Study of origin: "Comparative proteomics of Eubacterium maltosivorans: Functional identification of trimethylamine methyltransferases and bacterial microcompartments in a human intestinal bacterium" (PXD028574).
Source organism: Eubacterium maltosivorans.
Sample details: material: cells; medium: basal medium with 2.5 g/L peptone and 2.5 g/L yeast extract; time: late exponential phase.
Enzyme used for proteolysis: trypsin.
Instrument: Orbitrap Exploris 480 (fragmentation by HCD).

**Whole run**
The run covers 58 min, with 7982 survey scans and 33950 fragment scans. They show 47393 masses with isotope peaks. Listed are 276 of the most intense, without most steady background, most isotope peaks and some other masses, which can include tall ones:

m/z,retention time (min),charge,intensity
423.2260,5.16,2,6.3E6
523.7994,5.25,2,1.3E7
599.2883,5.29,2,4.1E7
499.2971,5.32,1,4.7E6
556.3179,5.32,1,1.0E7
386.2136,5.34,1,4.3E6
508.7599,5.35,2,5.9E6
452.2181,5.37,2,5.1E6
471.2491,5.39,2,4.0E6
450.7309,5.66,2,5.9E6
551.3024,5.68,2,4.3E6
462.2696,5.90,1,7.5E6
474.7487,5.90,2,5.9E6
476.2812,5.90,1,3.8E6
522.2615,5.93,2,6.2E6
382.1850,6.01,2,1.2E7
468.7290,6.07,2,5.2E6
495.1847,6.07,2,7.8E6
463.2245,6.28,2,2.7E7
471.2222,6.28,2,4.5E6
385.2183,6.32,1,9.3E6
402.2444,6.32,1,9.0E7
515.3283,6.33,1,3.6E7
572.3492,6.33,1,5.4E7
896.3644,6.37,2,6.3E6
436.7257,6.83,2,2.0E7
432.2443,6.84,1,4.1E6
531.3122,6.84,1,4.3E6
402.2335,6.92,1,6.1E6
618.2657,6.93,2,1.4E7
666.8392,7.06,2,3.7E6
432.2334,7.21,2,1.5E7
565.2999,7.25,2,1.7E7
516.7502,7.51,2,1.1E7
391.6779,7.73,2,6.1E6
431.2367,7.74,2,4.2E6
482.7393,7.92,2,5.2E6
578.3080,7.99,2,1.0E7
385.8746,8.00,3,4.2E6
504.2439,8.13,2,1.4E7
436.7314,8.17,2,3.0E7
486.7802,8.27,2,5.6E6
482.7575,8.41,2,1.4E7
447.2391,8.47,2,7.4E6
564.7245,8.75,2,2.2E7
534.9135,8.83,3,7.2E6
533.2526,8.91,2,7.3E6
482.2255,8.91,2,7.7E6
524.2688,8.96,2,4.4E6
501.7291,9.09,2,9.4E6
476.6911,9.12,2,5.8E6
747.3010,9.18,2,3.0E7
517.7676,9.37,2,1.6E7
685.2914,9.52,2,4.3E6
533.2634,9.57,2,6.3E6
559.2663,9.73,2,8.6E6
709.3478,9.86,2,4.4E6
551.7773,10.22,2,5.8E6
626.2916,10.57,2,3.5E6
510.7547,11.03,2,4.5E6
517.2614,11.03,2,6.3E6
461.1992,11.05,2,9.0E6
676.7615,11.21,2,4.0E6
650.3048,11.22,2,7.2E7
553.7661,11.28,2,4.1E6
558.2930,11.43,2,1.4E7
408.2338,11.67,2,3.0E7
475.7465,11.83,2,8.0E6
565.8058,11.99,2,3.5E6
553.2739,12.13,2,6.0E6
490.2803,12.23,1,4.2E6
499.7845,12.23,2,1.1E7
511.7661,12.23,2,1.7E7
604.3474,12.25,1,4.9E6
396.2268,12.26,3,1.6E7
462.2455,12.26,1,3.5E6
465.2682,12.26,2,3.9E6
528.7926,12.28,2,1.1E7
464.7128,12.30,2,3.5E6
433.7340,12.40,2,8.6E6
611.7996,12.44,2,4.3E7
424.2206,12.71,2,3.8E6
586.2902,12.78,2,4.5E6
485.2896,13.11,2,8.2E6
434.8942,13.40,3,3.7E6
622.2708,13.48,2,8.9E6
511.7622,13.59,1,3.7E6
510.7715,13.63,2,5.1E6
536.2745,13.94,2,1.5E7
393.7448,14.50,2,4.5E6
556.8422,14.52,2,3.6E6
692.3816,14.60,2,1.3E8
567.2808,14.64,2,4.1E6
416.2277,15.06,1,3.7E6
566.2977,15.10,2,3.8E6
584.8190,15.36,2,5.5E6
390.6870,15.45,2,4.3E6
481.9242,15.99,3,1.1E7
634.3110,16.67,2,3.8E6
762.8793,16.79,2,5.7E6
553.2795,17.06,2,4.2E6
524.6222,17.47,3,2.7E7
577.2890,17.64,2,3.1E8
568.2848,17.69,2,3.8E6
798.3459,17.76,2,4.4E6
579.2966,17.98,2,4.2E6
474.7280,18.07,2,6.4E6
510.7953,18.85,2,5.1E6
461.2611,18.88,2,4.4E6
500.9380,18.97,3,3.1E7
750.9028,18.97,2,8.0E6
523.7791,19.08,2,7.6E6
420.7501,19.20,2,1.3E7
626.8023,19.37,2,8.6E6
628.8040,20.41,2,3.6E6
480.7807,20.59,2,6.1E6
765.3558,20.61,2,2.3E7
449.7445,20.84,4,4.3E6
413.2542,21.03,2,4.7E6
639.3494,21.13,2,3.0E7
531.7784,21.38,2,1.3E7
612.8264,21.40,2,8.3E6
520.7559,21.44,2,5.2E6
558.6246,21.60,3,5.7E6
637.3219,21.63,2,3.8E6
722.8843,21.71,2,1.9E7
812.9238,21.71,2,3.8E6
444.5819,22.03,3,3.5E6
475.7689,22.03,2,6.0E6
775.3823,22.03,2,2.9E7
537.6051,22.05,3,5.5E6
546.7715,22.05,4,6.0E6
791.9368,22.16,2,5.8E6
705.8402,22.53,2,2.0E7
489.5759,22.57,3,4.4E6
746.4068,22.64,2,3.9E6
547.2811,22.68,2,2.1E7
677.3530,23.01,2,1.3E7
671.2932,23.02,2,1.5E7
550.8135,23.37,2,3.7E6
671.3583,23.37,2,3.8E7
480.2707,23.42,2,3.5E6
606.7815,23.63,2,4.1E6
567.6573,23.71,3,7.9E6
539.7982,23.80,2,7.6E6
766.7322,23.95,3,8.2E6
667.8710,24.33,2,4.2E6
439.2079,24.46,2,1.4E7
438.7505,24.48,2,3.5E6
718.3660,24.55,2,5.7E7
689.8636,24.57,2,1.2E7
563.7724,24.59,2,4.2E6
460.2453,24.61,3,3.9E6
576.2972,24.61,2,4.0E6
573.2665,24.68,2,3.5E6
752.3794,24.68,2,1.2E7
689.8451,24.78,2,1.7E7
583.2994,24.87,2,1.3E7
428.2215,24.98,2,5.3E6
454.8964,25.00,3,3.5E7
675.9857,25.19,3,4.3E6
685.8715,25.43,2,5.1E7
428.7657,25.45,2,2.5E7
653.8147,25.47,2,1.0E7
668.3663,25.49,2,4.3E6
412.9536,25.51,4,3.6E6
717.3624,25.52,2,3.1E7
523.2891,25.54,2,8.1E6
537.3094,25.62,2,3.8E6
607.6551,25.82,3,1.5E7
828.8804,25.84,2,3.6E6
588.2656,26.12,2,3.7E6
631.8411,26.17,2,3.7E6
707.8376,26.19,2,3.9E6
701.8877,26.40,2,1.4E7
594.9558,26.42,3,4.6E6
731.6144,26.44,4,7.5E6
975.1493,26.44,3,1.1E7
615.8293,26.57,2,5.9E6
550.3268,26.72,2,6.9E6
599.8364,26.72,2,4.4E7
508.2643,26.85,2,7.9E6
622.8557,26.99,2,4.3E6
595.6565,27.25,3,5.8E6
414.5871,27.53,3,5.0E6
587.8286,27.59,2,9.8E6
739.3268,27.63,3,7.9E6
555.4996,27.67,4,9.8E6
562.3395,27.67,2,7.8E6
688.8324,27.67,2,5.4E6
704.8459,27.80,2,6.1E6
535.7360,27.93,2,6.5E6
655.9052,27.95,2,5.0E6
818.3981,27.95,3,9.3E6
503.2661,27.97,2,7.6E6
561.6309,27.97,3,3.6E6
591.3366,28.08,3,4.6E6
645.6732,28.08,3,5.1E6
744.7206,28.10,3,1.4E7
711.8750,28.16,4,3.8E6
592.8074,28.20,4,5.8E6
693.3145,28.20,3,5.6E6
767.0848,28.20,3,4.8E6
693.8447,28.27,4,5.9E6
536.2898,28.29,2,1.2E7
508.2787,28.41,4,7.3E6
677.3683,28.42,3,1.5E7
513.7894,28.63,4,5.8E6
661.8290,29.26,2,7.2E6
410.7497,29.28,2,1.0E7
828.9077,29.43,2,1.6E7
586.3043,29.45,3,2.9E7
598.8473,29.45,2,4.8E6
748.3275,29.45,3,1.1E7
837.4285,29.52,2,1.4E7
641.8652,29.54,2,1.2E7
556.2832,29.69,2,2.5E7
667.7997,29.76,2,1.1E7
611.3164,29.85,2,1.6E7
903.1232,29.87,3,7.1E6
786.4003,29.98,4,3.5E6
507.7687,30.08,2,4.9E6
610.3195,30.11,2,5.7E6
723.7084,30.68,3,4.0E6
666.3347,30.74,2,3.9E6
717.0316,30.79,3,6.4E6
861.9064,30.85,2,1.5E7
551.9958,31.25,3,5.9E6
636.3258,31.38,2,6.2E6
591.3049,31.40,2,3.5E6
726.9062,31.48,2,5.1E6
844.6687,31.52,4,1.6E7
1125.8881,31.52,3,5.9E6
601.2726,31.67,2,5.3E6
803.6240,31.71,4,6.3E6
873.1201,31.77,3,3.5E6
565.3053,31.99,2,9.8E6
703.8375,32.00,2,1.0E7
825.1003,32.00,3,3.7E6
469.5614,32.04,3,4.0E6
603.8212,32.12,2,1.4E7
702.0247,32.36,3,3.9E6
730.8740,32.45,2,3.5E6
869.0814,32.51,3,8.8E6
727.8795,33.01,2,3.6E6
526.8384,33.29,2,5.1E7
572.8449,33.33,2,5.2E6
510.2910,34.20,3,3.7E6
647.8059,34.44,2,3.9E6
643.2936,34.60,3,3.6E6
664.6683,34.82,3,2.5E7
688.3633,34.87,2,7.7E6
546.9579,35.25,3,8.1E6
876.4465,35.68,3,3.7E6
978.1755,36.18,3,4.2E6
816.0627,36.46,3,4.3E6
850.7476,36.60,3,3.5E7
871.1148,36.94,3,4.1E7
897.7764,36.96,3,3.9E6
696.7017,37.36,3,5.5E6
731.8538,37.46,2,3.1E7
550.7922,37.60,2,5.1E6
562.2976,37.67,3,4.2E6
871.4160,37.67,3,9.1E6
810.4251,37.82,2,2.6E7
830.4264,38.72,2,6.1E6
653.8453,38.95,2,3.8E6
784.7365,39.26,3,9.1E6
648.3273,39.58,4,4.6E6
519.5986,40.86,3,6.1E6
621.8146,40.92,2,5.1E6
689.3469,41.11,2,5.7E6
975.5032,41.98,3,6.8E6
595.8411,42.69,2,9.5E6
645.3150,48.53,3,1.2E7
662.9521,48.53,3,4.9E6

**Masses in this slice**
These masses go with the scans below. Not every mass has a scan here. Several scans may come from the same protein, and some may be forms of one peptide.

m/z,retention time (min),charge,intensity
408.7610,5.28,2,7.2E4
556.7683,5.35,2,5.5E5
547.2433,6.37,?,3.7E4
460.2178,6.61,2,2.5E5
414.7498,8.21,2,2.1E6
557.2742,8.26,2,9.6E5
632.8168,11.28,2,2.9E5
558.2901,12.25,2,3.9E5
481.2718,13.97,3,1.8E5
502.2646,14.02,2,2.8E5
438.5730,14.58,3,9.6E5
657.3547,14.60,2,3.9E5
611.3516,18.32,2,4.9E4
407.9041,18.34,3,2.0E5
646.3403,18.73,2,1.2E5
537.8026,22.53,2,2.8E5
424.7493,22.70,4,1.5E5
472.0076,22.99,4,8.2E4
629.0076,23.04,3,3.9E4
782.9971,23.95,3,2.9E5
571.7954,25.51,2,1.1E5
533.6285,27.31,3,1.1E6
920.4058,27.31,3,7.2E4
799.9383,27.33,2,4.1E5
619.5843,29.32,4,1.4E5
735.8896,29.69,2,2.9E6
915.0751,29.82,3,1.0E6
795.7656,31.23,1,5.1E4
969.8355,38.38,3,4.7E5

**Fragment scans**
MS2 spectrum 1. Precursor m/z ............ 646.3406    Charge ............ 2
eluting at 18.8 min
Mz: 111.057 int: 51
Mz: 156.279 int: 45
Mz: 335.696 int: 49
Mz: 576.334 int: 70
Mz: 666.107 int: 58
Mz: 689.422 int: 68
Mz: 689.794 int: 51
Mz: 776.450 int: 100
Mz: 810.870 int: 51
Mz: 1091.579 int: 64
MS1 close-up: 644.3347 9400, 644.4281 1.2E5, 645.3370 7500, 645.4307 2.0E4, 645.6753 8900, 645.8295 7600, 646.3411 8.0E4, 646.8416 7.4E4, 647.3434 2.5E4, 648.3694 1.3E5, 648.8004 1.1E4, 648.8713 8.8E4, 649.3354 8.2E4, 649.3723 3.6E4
Proposed peptides:
  EASDLSLTVAGTK - high
Protein: Polyribonucleotide nucleotidyltransferase (pnp, A0A4P9C4Q7)
Matched peaks: 576.334 -> y_6; 689.422 -> y_7; 776.450 -> y_8; 1091.579 -> y_11

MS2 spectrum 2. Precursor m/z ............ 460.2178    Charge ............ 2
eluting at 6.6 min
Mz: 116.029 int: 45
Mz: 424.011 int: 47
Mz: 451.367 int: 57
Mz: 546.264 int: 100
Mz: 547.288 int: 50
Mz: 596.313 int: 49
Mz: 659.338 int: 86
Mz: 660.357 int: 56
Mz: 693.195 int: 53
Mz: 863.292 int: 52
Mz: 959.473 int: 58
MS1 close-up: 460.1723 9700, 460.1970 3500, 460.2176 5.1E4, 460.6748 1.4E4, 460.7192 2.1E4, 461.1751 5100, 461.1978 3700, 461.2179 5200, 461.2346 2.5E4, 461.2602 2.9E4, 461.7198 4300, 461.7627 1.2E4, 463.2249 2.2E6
Proposed peptides:
  EMLQQDR - high
Protein: Chaperone protein HtpG (htpG, A0A4V1GM31)
Matched peaks: 546.264 -> y_4; 659.338 -> y_5

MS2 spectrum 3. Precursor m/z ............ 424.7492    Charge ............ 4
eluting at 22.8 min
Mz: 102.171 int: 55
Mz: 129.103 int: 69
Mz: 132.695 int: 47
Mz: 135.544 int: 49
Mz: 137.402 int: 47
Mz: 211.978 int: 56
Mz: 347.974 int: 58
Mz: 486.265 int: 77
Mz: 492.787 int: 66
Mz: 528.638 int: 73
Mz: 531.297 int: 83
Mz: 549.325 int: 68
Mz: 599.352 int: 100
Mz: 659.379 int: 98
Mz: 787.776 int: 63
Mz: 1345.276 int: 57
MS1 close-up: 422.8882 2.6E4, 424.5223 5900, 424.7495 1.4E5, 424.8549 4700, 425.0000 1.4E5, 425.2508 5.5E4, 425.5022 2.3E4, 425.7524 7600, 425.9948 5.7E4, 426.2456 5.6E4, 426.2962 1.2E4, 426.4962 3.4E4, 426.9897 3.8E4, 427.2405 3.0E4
Proposed peptides:
  LLRTDPELVKENIR - low
Protein: Serine--tRNA ligase (CPZ25_006540, A0A4P9C692), if the peptide is right
Matched peaks: 531.297 -> y_4; 659.379 -> y_5; 549.325 -> y_9^2+; 599.352 -> b_5; 486.265 -> LRTD internal

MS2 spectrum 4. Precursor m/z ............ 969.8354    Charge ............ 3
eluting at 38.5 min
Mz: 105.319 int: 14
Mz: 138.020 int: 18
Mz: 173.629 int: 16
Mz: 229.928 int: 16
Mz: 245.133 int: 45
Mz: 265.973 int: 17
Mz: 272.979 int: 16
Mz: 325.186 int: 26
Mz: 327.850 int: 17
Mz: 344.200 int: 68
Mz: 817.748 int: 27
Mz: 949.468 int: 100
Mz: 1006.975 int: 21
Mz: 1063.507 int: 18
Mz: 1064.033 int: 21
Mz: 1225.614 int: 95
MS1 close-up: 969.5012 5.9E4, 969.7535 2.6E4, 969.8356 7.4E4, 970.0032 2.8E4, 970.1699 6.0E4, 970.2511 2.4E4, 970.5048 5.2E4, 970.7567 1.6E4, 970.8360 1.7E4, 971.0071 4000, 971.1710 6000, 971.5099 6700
Proposed peptides:
  MLVIPNIIDPSVPIGRDDSENVEVER isolated at M+1 - low
Protein: Serine--tRNA ligase (CPZ25_006540, A0A4P9C692), if the peptide is right
Matched peaks: 949.468 -> y_17^2+; 1006.975 -> y_18^2+; 1225.614 -> y_22^2+; 245.133 -> b_2; 344.200 -> b_3; 325.186 -> IPN internal

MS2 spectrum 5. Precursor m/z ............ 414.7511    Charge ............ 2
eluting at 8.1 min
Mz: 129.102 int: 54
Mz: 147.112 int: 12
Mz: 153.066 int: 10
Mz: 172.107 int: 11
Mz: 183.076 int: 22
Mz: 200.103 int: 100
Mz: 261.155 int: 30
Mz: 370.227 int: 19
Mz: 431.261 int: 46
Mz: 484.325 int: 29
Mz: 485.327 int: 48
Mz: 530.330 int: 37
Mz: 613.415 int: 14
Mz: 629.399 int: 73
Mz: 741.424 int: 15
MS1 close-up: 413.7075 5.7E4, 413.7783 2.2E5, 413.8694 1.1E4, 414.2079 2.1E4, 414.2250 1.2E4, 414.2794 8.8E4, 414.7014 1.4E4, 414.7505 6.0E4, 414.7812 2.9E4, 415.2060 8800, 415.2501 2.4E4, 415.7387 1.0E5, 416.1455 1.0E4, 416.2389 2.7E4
Proposed peptides:
  AQVVGINK - very high
Protein: Serine--tRNA ligase (CPZ25_006540, A0A4P9C692)
Matched peaks: 147.112 -> y_1; 261.155 -> y_2; 431.261 -> y_4; 530.330 -> y_5; 629.399 -> y_6; 200.103 -> b_2; 129.102 -> y_1-H2O; 183.076 -> b_2-NH3; 172.107 -> a_2

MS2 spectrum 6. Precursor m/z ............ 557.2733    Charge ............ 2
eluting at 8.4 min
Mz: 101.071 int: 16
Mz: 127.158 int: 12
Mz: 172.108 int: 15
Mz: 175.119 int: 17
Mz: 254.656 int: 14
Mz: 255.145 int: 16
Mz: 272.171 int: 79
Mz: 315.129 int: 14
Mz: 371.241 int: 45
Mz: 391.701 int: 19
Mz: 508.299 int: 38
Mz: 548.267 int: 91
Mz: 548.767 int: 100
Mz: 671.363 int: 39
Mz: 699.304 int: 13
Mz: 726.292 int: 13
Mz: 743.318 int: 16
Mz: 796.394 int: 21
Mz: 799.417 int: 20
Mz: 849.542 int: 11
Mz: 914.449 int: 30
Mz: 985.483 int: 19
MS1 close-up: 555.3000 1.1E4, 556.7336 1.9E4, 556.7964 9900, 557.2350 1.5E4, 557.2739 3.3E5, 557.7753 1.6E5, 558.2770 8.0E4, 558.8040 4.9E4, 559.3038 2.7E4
Proposed peptides:
  QADQYHVPR - very high
Protein: Elongation factor G (fusA, A0A4P9C8N5)
Matched peaks: 175.119 -> y_1; 272.171 -> y_2; 371.241 -> y_3; 508.299 -> y_4; 254.656 -> y_4^2+; 671.363 -> y_5; 799.417 -> y_6; 914.449 -> y_7; 985.483 -> y_8; 315.129 -> b_3; 743.318 -> b_6; 255.145 -> y_2-NH3; 391.701 -> y_6-NH3^2+; 726.292 -> b_6-NH3; 101.071 -> a_1; 172.108 -> a_2; 548.267 -> prec-H2O^2+; 548.767 -> prec-NH3^2+

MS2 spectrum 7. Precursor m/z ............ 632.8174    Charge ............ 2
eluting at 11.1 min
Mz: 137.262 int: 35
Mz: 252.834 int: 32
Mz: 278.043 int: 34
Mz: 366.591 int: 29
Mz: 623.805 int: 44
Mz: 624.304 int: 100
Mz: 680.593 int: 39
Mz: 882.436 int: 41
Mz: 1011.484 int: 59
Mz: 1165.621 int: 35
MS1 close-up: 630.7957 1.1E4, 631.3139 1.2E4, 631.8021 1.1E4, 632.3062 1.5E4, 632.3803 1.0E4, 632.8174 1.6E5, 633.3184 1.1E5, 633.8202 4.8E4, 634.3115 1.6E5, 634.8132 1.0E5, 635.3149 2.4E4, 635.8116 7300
Proposed peptides:
  PREYSLENTR - low
Protein: Elongation factor G (fusA, A0A4P9C8N5), if the peptide is right
Matched peaks: 882.436 -> y_7; 1011.484 -> y_8; 623.805 -> prec-H2O^2+; 624.304 -> prec-NH3^2+

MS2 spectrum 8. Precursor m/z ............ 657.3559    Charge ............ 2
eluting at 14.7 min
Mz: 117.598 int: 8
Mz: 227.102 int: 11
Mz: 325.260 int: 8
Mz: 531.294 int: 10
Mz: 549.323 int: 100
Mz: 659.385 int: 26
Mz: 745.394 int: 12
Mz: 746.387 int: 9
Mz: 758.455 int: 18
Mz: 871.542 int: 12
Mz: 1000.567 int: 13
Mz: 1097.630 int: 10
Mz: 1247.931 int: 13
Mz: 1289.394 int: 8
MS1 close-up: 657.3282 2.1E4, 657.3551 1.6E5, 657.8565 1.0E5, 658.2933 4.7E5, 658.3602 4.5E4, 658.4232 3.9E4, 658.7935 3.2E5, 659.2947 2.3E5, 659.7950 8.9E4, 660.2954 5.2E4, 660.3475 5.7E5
Proposed peptides:
  TDPELVKENIR - very high
Protein: Serine--tRNA ligase (CPZ25_006540, A0A4P9C692)
Matched peaks: 531.294 -> y_4; 659.385 -> y_5; 758.455 -> y_6; 871.542 -> y_7; 1000.567 -> y_8; 1097.630 -> y_9; 549.323 -> y_9^2+; 227.102 -> PE internal

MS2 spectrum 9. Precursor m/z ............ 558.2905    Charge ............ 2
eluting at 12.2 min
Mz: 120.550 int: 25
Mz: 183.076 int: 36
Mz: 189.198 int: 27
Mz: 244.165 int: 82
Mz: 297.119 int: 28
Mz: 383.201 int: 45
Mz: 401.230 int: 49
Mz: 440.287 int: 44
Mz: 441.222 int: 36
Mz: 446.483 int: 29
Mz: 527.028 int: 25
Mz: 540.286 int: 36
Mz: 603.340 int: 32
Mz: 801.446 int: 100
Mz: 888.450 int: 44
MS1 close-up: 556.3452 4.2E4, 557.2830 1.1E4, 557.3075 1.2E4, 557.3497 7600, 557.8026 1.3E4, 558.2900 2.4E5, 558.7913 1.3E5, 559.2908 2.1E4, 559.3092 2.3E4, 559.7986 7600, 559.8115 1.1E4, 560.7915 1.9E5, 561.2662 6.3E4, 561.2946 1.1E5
Proposed peptides:
  EANPTYPVPK - high
Protein: Alcohol dehydrogenase (CPZ25_001295, A0A4P9C3V7)
Matched peaks: 244.165 -> y_2; 440.287 -> y_4; 603.340 -> y_5; 801.446 -> y_7; 401.230 -> y_7^2+; 183.076 -> b_2-H2O; 297.119 -> b_3-H2O

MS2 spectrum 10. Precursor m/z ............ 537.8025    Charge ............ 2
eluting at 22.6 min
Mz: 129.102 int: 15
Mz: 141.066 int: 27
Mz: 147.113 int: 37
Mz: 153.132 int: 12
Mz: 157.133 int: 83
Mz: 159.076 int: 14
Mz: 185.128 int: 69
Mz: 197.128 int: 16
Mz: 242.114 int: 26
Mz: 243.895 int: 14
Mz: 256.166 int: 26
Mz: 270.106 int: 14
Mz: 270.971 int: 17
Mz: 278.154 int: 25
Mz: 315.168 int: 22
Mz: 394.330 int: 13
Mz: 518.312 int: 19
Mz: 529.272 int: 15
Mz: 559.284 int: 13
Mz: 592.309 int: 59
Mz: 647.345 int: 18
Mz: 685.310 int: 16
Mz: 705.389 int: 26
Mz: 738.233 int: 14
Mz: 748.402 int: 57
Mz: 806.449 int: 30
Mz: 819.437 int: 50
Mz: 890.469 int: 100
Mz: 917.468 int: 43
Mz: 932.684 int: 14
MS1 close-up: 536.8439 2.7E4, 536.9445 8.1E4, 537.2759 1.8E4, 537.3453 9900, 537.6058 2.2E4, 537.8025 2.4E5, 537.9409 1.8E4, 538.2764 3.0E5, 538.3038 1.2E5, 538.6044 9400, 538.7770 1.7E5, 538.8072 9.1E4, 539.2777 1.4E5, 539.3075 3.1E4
Proposed peptides:
  ALAATEVIMR - very high
Protein: Alcohol dehydrogenase (CPZ25_001295, A0A4P9C3V7)
Matched peaks: 518.312 -> y_4; 748.402 -> y_6; 819.437 -> y_7; 890.469 -> y_8; 185.128 -> b_2; 256.166 -> b_3; 157.133 -> a_2

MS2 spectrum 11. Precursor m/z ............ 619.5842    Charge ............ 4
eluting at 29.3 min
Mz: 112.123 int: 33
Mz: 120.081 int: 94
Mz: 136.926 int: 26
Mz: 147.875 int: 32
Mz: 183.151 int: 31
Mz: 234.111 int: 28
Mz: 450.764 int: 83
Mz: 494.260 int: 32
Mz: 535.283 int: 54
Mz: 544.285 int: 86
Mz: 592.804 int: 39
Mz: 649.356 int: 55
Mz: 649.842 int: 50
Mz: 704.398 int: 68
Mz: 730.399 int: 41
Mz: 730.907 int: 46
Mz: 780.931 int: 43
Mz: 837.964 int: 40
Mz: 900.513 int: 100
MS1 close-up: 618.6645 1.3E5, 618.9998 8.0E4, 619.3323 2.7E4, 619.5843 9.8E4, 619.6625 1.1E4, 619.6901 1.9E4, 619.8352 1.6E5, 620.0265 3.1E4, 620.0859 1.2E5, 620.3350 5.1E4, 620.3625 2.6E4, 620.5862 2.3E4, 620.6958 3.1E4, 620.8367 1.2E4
Proposed peptides:
  IHTNHGVINTPIFMPVGTQATVK - low
Protein: Queuine tRNA-ribosyltransferase (tgt, A0A4P9CC77), if the peptide is right
Matched peaks: 704.398 -> y_7; 900.513 -> y_9; 450.764 -> y_9^2+; 544.285 -> b_10^2+; 592.804 -> b_11^2+; 649.356 -> b_12^2+; 535.283 -> b_10-H2O^2+; 120.081 -> Imm-F

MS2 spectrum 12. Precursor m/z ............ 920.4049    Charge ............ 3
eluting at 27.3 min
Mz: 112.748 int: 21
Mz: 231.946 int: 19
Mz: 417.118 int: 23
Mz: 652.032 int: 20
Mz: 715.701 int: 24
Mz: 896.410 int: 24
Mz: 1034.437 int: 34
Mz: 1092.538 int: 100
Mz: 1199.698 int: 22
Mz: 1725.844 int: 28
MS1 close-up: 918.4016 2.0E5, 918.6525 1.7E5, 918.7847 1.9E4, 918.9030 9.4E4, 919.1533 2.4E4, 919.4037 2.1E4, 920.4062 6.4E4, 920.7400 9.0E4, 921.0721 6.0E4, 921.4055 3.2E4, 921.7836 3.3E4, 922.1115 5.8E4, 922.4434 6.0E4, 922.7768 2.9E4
Proposed peptides:
  LYDYIHDNPQCM[Oxidation]SAPVDYTNDIR - low
Protein: Butyryl-CoA:acetate CoA-transferase (CPZ25_020360, A0A4P9CD14), if the peptide is right
Matched peaks: 896.410 -> y_7; 1092.538 -> y_9; 1034.437 -> b_8

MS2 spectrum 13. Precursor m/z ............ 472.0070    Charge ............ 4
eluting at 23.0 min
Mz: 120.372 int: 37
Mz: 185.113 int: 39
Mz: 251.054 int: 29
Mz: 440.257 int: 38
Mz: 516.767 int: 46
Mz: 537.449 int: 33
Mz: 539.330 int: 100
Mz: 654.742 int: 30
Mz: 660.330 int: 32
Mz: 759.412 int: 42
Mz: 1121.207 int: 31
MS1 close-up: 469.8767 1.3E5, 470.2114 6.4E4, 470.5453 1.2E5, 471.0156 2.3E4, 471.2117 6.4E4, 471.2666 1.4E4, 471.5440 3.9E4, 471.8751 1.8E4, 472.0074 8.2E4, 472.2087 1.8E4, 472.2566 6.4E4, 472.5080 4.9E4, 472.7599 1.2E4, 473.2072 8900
Proposed peptides:
  GKYFAHTLNNTVVAPPR - high
Protein: Serine--tRNA ligase (CPZ25_006540, A0A4P9C692)
Matched peaks: 185.113 -> y_3^2+; 440.257 -> y_4; 539.330 -> y_5; 516.767 -> b_9^2+

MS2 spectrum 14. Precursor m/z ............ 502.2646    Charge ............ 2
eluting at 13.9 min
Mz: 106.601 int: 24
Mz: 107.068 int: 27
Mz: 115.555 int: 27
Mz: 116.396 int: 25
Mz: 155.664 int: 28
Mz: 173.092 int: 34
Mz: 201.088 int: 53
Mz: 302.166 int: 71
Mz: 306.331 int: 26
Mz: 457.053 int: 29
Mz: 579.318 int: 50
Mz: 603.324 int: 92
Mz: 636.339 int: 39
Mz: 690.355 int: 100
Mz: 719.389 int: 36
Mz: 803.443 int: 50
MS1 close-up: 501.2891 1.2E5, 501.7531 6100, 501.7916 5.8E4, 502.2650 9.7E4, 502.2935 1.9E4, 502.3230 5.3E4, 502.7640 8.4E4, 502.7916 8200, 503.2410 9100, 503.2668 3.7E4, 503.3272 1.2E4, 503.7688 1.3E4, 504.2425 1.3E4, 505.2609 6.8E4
Proposed peptides:
  AELSPYAPR - high
Protein: Polyribonucleotide nucleotidyltransferase (pnp, A0A4P9C4Q7)
Matched peaks: 603.324 -> y_5; 302.166 -> y_5^2+; 690.355 -> y_6; 803.443 -> y_7; 201.088 -> b_2; 173.092 -> a_2

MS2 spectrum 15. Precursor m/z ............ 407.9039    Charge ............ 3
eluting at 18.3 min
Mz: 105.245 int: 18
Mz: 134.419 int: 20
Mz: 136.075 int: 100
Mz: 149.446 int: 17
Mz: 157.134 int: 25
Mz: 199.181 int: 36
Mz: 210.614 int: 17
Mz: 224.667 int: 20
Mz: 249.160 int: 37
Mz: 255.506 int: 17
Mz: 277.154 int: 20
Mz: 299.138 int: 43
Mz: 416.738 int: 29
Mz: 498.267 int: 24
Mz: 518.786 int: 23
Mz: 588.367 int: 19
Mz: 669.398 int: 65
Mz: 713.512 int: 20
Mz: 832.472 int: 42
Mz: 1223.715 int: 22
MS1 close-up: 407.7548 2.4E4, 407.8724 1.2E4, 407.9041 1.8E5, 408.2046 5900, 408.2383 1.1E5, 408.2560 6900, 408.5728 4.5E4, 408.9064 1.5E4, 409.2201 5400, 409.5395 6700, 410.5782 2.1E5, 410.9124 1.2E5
Proposed peptides:
  ILYYSGKIHK - high
Protein: Elongation factor G (fusA, A0A4P9C8N5)
Matched peaks: 669.398 -> y_6; 832.472 -> y_7; 416.738 -> y_7^2+; 498.267 -> y_8^2+; 199.181 -> a_2; 249.160 -> LY-CO internal; 277.154 -> LY internal; 136.075 -> Imm-Y

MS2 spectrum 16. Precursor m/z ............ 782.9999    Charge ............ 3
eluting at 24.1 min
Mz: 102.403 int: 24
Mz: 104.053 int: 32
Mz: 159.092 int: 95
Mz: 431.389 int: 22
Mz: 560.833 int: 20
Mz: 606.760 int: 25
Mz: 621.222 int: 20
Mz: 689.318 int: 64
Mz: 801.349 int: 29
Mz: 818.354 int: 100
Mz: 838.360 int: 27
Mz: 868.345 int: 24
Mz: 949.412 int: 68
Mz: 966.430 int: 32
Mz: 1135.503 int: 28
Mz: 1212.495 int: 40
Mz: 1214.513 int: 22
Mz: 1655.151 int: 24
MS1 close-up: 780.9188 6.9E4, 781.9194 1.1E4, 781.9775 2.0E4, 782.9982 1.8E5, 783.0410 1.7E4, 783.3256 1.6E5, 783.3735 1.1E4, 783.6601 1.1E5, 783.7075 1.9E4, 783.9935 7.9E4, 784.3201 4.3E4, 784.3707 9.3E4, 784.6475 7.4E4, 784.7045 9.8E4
Proposed peptides:
  IGETHDGGAQMDWMEQEQER - high
Protein: Elongation factor G (fusA, A0A4P9C8N5)
Matched peaks: 689.318 -> y_5; 818.354 -> y_6; 949.412 -> y_7; 1135.503 -> y_8; 838.360 -> b_9; 966.430 -> b_10; 1212.495 -> b_12; 606.760 -> b_12^2+; 801.349 -> y_6-NH3; 104.053 -> Imm-M; 159.092 -> Imm-W

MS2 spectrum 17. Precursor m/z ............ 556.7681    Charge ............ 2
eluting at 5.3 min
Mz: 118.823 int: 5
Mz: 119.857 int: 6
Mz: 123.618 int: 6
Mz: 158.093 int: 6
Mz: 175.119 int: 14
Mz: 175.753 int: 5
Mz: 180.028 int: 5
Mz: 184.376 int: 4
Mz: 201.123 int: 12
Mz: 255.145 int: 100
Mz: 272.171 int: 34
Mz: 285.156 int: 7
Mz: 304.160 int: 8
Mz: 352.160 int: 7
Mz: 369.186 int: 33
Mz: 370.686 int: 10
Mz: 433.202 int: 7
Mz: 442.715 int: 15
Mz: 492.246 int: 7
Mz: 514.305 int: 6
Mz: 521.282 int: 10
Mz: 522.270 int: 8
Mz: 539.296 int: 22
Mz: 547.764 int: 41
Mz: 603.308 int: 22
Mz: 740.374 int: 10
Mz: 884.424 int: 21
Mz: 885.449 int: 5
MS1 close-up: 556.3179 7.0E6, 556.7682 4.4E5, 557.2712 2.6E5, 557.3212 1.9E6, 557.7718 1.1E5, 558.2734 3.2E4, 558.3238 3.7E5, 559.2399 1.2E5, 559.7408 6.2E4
Proposed peptides:
  EVGSHGIEER - very high
Protein: Serine--tRNA ligase (CPZ25_006540, A0A4P9C692)
Matched peaks: 175.119 -> y_1; 304.160 -> y_2; 433.202 -> y_3; 603.308 -> y_5; 740.374 -> y_6; 370.686 -> y_6^2+; 884.424 -> y_8; 442.715 -> y_8^2+; 492.246 -> y_9^2+; 158.093 -> y_1-NH3; 201.123 -> a_2; 547.764 -> prec-H2O^2+

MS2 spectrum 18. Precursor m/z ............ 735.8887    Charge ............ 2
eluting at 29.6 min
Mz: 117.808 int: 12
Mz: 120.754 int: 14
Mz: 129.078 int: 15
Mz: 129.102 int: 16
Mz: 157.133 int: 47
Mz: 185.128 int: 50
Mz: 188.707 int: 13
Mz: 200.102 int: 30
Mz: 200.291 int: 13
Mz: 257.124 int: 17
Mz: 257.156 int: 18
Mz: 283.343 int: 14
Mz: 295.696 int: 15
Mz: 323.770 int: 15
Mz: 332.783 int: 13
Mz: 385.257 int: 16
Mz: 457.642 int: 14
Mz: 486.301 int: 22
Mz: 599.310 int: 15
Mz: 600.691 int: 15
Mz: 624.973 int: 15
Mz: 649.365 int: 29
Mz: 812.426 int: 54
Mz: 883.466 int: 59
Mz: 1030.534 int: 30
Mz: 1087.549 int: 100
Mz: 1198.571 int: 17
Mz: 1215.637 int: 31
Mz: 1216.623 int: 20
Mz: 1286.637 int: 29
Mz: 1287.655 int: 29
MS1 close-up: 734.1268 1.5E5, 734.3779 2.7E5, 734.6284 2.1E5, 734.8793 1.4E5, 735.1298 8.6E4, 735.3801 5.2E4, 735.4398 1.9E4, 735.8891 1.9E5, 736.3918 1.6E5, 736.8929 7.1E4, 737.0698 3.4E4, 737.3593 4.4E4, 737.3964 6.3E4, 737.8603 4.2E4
Proposed peptides:
  AIAQGFAYYTPIR - very high
Protein: Butyryl-CoA:acetate CoA-transferase (CPZ25_020360, A0A4P9CD14)
Matched peaks: 385.257 -> y_3; 486.301 -> y_4; 649.365 -> y_5; 812.426 -> y_6; 883.466 -> y_7; 1030.534 -> y_8; 1087.549 -> y_9; 1286.637 -> y_11; 185.128 -> b_2; 1198.571 -> y_10-NH3; 599.310 -> y_10-H2O^2+; 157.133 -> a_2; 200.102 -> AQ internal; 257.124 -> AQG internal

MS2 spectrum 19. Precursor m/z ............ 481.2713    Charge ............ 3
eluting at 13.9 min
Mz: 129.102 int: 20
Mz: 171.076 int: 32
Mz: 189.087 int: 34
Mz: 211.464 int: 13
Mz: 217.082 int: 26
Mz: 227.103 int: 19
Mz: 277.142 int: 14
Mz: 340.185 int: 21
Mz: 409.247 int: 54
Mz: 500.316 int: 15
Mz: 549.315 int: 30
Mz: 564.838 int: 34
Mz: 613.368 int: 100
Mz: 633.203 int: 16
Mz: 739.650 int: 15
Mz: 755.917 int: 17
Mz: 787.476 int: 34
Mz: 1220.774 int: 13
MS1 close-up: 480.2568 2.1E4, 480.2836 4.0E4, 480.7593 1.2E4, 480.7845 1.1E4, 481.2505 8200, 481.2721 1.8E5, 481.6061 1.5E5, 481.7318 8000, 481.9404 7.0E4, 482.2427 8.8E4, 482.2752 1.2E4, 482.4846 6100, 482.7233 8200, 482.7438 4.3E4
Proposed peptides:
  TDPELVKENIRK - high
Protein: Serine--tRNA ligase (CPZ25_006540, A0A4P9C692)
Matched peaks: 787.476 -> y_6; 500.316 -> y_8^2+; 564.838 -> y_9^2+; 613.368 -> y_10^2+; 409.247 -> y_10^3+; 217.082 -> b_2; 129.102 -> y_1-H2O; 189.087 -> a_2; 227.103 -> PE internal; 340.185 -> PEL internal

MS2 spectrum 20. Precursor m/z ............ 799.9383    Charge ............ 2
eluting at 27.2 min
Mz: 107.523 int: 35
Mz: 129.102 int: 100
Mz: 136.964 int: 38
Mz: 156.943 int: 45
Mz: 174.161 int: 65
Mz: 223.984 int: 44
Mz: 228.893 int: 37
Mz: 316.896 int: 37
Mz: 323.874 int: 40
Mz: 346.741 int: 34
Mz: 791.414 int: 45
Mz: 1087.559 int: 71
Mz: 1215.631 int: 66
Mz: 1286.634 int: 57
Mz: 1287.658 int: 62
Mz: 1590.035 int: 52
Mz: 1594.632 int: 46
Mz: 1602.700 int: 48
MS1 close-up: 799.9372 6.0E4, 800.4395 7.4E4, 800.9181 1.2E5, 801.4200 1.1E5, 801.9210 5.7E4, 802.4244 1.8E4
Proposed peptides:
  KAIAQGFAYYTPIR - low
Protein: Butyryl-CoA:acetate CoA-transferase (CPZ25_020360, A0A4P9CD14), if the peptide is right
Matched peaks: 1087.559 -> y_9; 1215.631 -> y_10; 1286.634 -> y_11; 791.414 -> prec-NH3^2+

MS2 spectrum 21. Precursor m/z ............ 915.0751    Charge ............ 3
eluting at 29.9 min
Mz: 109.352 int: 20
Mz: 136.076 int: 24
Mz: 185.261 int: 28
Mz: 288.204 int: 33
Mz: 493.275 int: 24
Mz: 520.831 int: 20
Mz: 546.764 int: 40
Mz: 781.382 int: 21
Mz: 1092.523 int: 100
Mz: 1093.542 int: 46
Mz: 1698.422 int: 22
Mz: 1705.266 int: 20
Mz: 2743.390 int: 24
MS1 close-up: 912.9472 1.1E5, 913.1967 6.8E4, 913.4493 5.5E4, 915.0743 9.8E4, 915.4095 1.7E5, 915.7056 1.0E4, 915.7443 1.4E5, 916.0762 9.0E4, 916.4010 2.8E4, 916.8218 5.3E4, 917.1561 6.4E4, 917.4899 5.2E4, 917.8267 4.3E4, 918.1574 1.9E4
Proposed peptides:
  LYDYIHDNPQCMSAPVDYTNDIR - low
Protein: Butyryl-CoA:acetate CoA-transferase (CPZ25_020360, A0A4P9CD14), if the peptide is right
Matched peaks: 288.204 -> y_2; 781.382 -> y_6; 1092.523 -> y_9; 546.764 -> y_9^2+; 136.076 -> Imm-Y

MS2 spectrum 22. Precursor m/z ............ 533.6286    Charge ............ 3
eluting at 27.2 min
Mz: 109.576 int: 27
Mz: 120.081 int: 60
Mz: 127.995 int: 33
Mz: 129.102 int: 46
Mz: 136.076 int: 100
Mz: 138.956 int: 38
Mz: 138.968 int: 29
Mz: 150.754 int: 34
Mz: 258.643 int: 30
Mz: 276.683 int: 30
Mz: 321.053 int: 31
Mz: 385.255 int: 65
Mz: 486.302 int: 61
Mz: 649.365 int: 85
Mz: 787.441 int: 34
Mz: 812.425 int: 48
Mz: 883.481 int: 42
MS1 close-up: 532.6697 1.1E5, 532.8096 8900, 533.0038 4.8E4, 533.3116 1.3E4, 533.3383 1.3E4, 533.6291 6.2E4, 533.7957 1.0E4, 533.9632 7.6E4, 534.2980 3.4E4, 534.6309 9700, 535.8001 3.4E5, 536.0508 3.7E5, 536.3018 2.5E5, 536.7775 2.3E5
Against scan 18, the neutral mass is about 128.10 Da heavier. The peaks in common include scan 18's y_3, y_4, y_5 and y_6.
Proposed peptides:
  KAIAQGFAYYTPIR - high
Protein: Butyryl-CoA:acetate CoA-transferase (CPZ25_020360, A0A4P9CD14)
Matched peaks: 385.255 -> y_3; 486.302 -> y_4; 649.365 -> y_5; 812.425 -> y_6; 787.441 -> b_8; 120.081 -> Imm-F; 136.076 -> Imm-Y

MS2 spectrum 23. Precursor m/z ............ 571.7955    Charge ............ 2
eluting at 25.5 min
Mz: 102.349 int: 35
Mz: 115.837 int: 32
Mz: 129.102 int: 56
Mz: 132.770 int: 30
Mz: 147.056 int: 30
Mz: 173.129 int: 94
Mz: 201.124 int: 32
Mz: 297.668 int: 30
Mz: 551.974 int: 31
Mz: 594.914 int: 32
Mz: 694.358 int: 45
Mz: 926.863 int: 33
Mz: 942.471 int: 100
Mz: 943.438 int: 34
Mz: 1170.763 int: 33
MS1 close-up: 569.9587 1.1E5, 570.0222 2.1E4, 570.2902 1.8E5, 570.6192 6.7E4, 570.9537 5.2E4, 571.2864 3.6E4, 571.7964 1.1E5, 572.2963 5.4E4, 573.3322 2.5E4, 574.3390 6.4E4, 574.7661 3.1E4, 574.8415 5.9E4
Proposed peptides:
  TVTFAEYVGR - low
Protein: Chaperone protein HtpG (htpG, A0A4V1GM31), if the peptide is right
Matched peaks: 694.358 -> y_6; 942.471 -> y_8; 201.124 -> b_2; 173.129 -> a_2

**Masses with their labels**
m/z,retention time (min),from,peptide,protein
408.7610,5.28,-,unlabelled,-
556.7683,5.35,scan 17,EVGSHGIEER,Serine--tRNA ligase (A0A4P9C692)
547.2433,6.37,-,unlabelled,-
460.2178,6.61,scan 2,EMLQQDR,htpG
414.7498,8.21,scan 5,AQVVGINK,Serine--tRNA ligase (A0A4P9C692)
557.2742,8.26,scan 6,QADQYHVPR,fusA
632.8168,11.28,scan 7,PREYSLENTR (uncertain),"fusA, if the peptide is right"
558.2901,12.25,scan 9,EANPTYPVPK,Alcohol dehydrogenase (A0A4P9C3V7)
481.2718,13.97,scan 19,TDPELVKENIRK,Serine--tRNA ligase (A0A4P9C692)
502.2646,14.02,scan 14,AELSPYAPR,pnp
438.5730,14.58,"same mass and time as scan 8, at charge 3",TDPELVKENIR,Serine--tRNA ligase (A0A4P9C692)
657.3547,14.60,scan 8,TDPELVKENIR,Serine--tRNA ligase (A0A4P9C692)
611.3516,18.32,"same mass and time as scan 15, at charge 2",ILYYSGKIHK,fusA
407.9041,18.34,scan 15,ILYYSGKIHK,fusA
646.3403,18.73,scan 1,EASDLSLTVAGTK,pnp
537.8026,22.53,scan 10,ALAATEVIMR,Alcohol dehydrogenase (A0A4P9C3V7)
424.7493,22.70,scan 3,LLRTDPELVKENIR (uncertain),"Serine--tRNA ligase (A0A4P9C692), if the peptide is right"
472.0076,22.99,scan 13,GKYFAHTLNNTVVAPPR,Serine--tRNA ligase (A0A4P9C692)
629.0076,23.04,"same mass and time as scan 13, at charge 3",GKYFAHTLNNTVVAPPR,Serine--tRNA ligase (A0A4P9C692)
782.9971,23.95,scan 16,IGETHDGGAQMDWMEQEQER,fusA
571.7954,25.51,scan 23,TVTFAEYVGR (uncertain),"htpG, if the peptide is right"
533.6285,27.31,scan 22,KAIAQGFAYYTPIR,Butyryl-CoA:acetate CoA-transferase (A0A4P9CD14)
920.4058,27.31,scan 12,LYDYIHDNPQCM[Oxidation]SAPVDYTNDIR (uncertain),"Butyryl-CoA:acetate CoA-transferase (A0A4P9CD14), if the peptide is right"
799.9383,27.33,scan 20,KAIAQGFAYYTPIR (uncertain),"Butyryl-CoA:acetate CoA-transferase (A0A4P9CD14), if the peptide is right"
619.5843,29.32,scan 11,IHTNHGVINTPIFMPVGTQATVK (uncertain),"tgt, if the peptide is right"
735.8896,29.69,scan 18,AIAQGFAYYTPIR,Butyryl-CoA:acetate CoA-transferase (A0A4P9CD14)
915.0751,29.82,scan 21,LYDYIHDNPQCMSAPVDYTNDIR (uncertain),"Butyryl-CoA:acetate CoA-transferase (A0A4P9CD14), if the peptide is right"
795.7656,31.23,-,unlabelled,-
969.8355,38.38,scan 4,MLVIPNIIDPSVPIGRDDSENVEVER isolated at M+1 (uncertain),"Serine--tRNA ligase (A0A4P9C692), if the peptide is right"

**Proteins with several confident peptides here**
- Scans 1 and 14: 2 peptides of Polyribonucleotide nucleotidyltransferase (pnp, A0A4P9C4Q7). These scans cover residues 168-180 and 542-550 of its 692 residues.
- Scans 5, 8, 13, 17 and 19: 5 peptides of Serine--tRNA ligase (CPZ25_006540, A0A4P9C692). These scans cover residues 9-20, 78-85, 267-276 and 377-393 of its 426 residues. Scans 3 and 4 may belong here too.
- Scans 6, 15 and 16: 3 peptides of Elongation factor G (fusA, A0A4P9C8N5). These scans cover residues 30-59 and 122-130 of its 691 residues. Scan 7 may belong here too.
- Scans 9 and 10: 2 peptides of Alcohol dehydrogenase (CPZ25_001295, A0A4P9C3V7). These scans cover residues 233-242 and 375-384 of its 405 residues.
- Scans 18 and 22: 2 peptides of Butyryl-CoA:acetate CoA-transferase (CPZ25_020360, A0A4P9CD14). These scans cover residues 91-104 of its 450 residues. Scans 12, 20 and 21 may belong here too.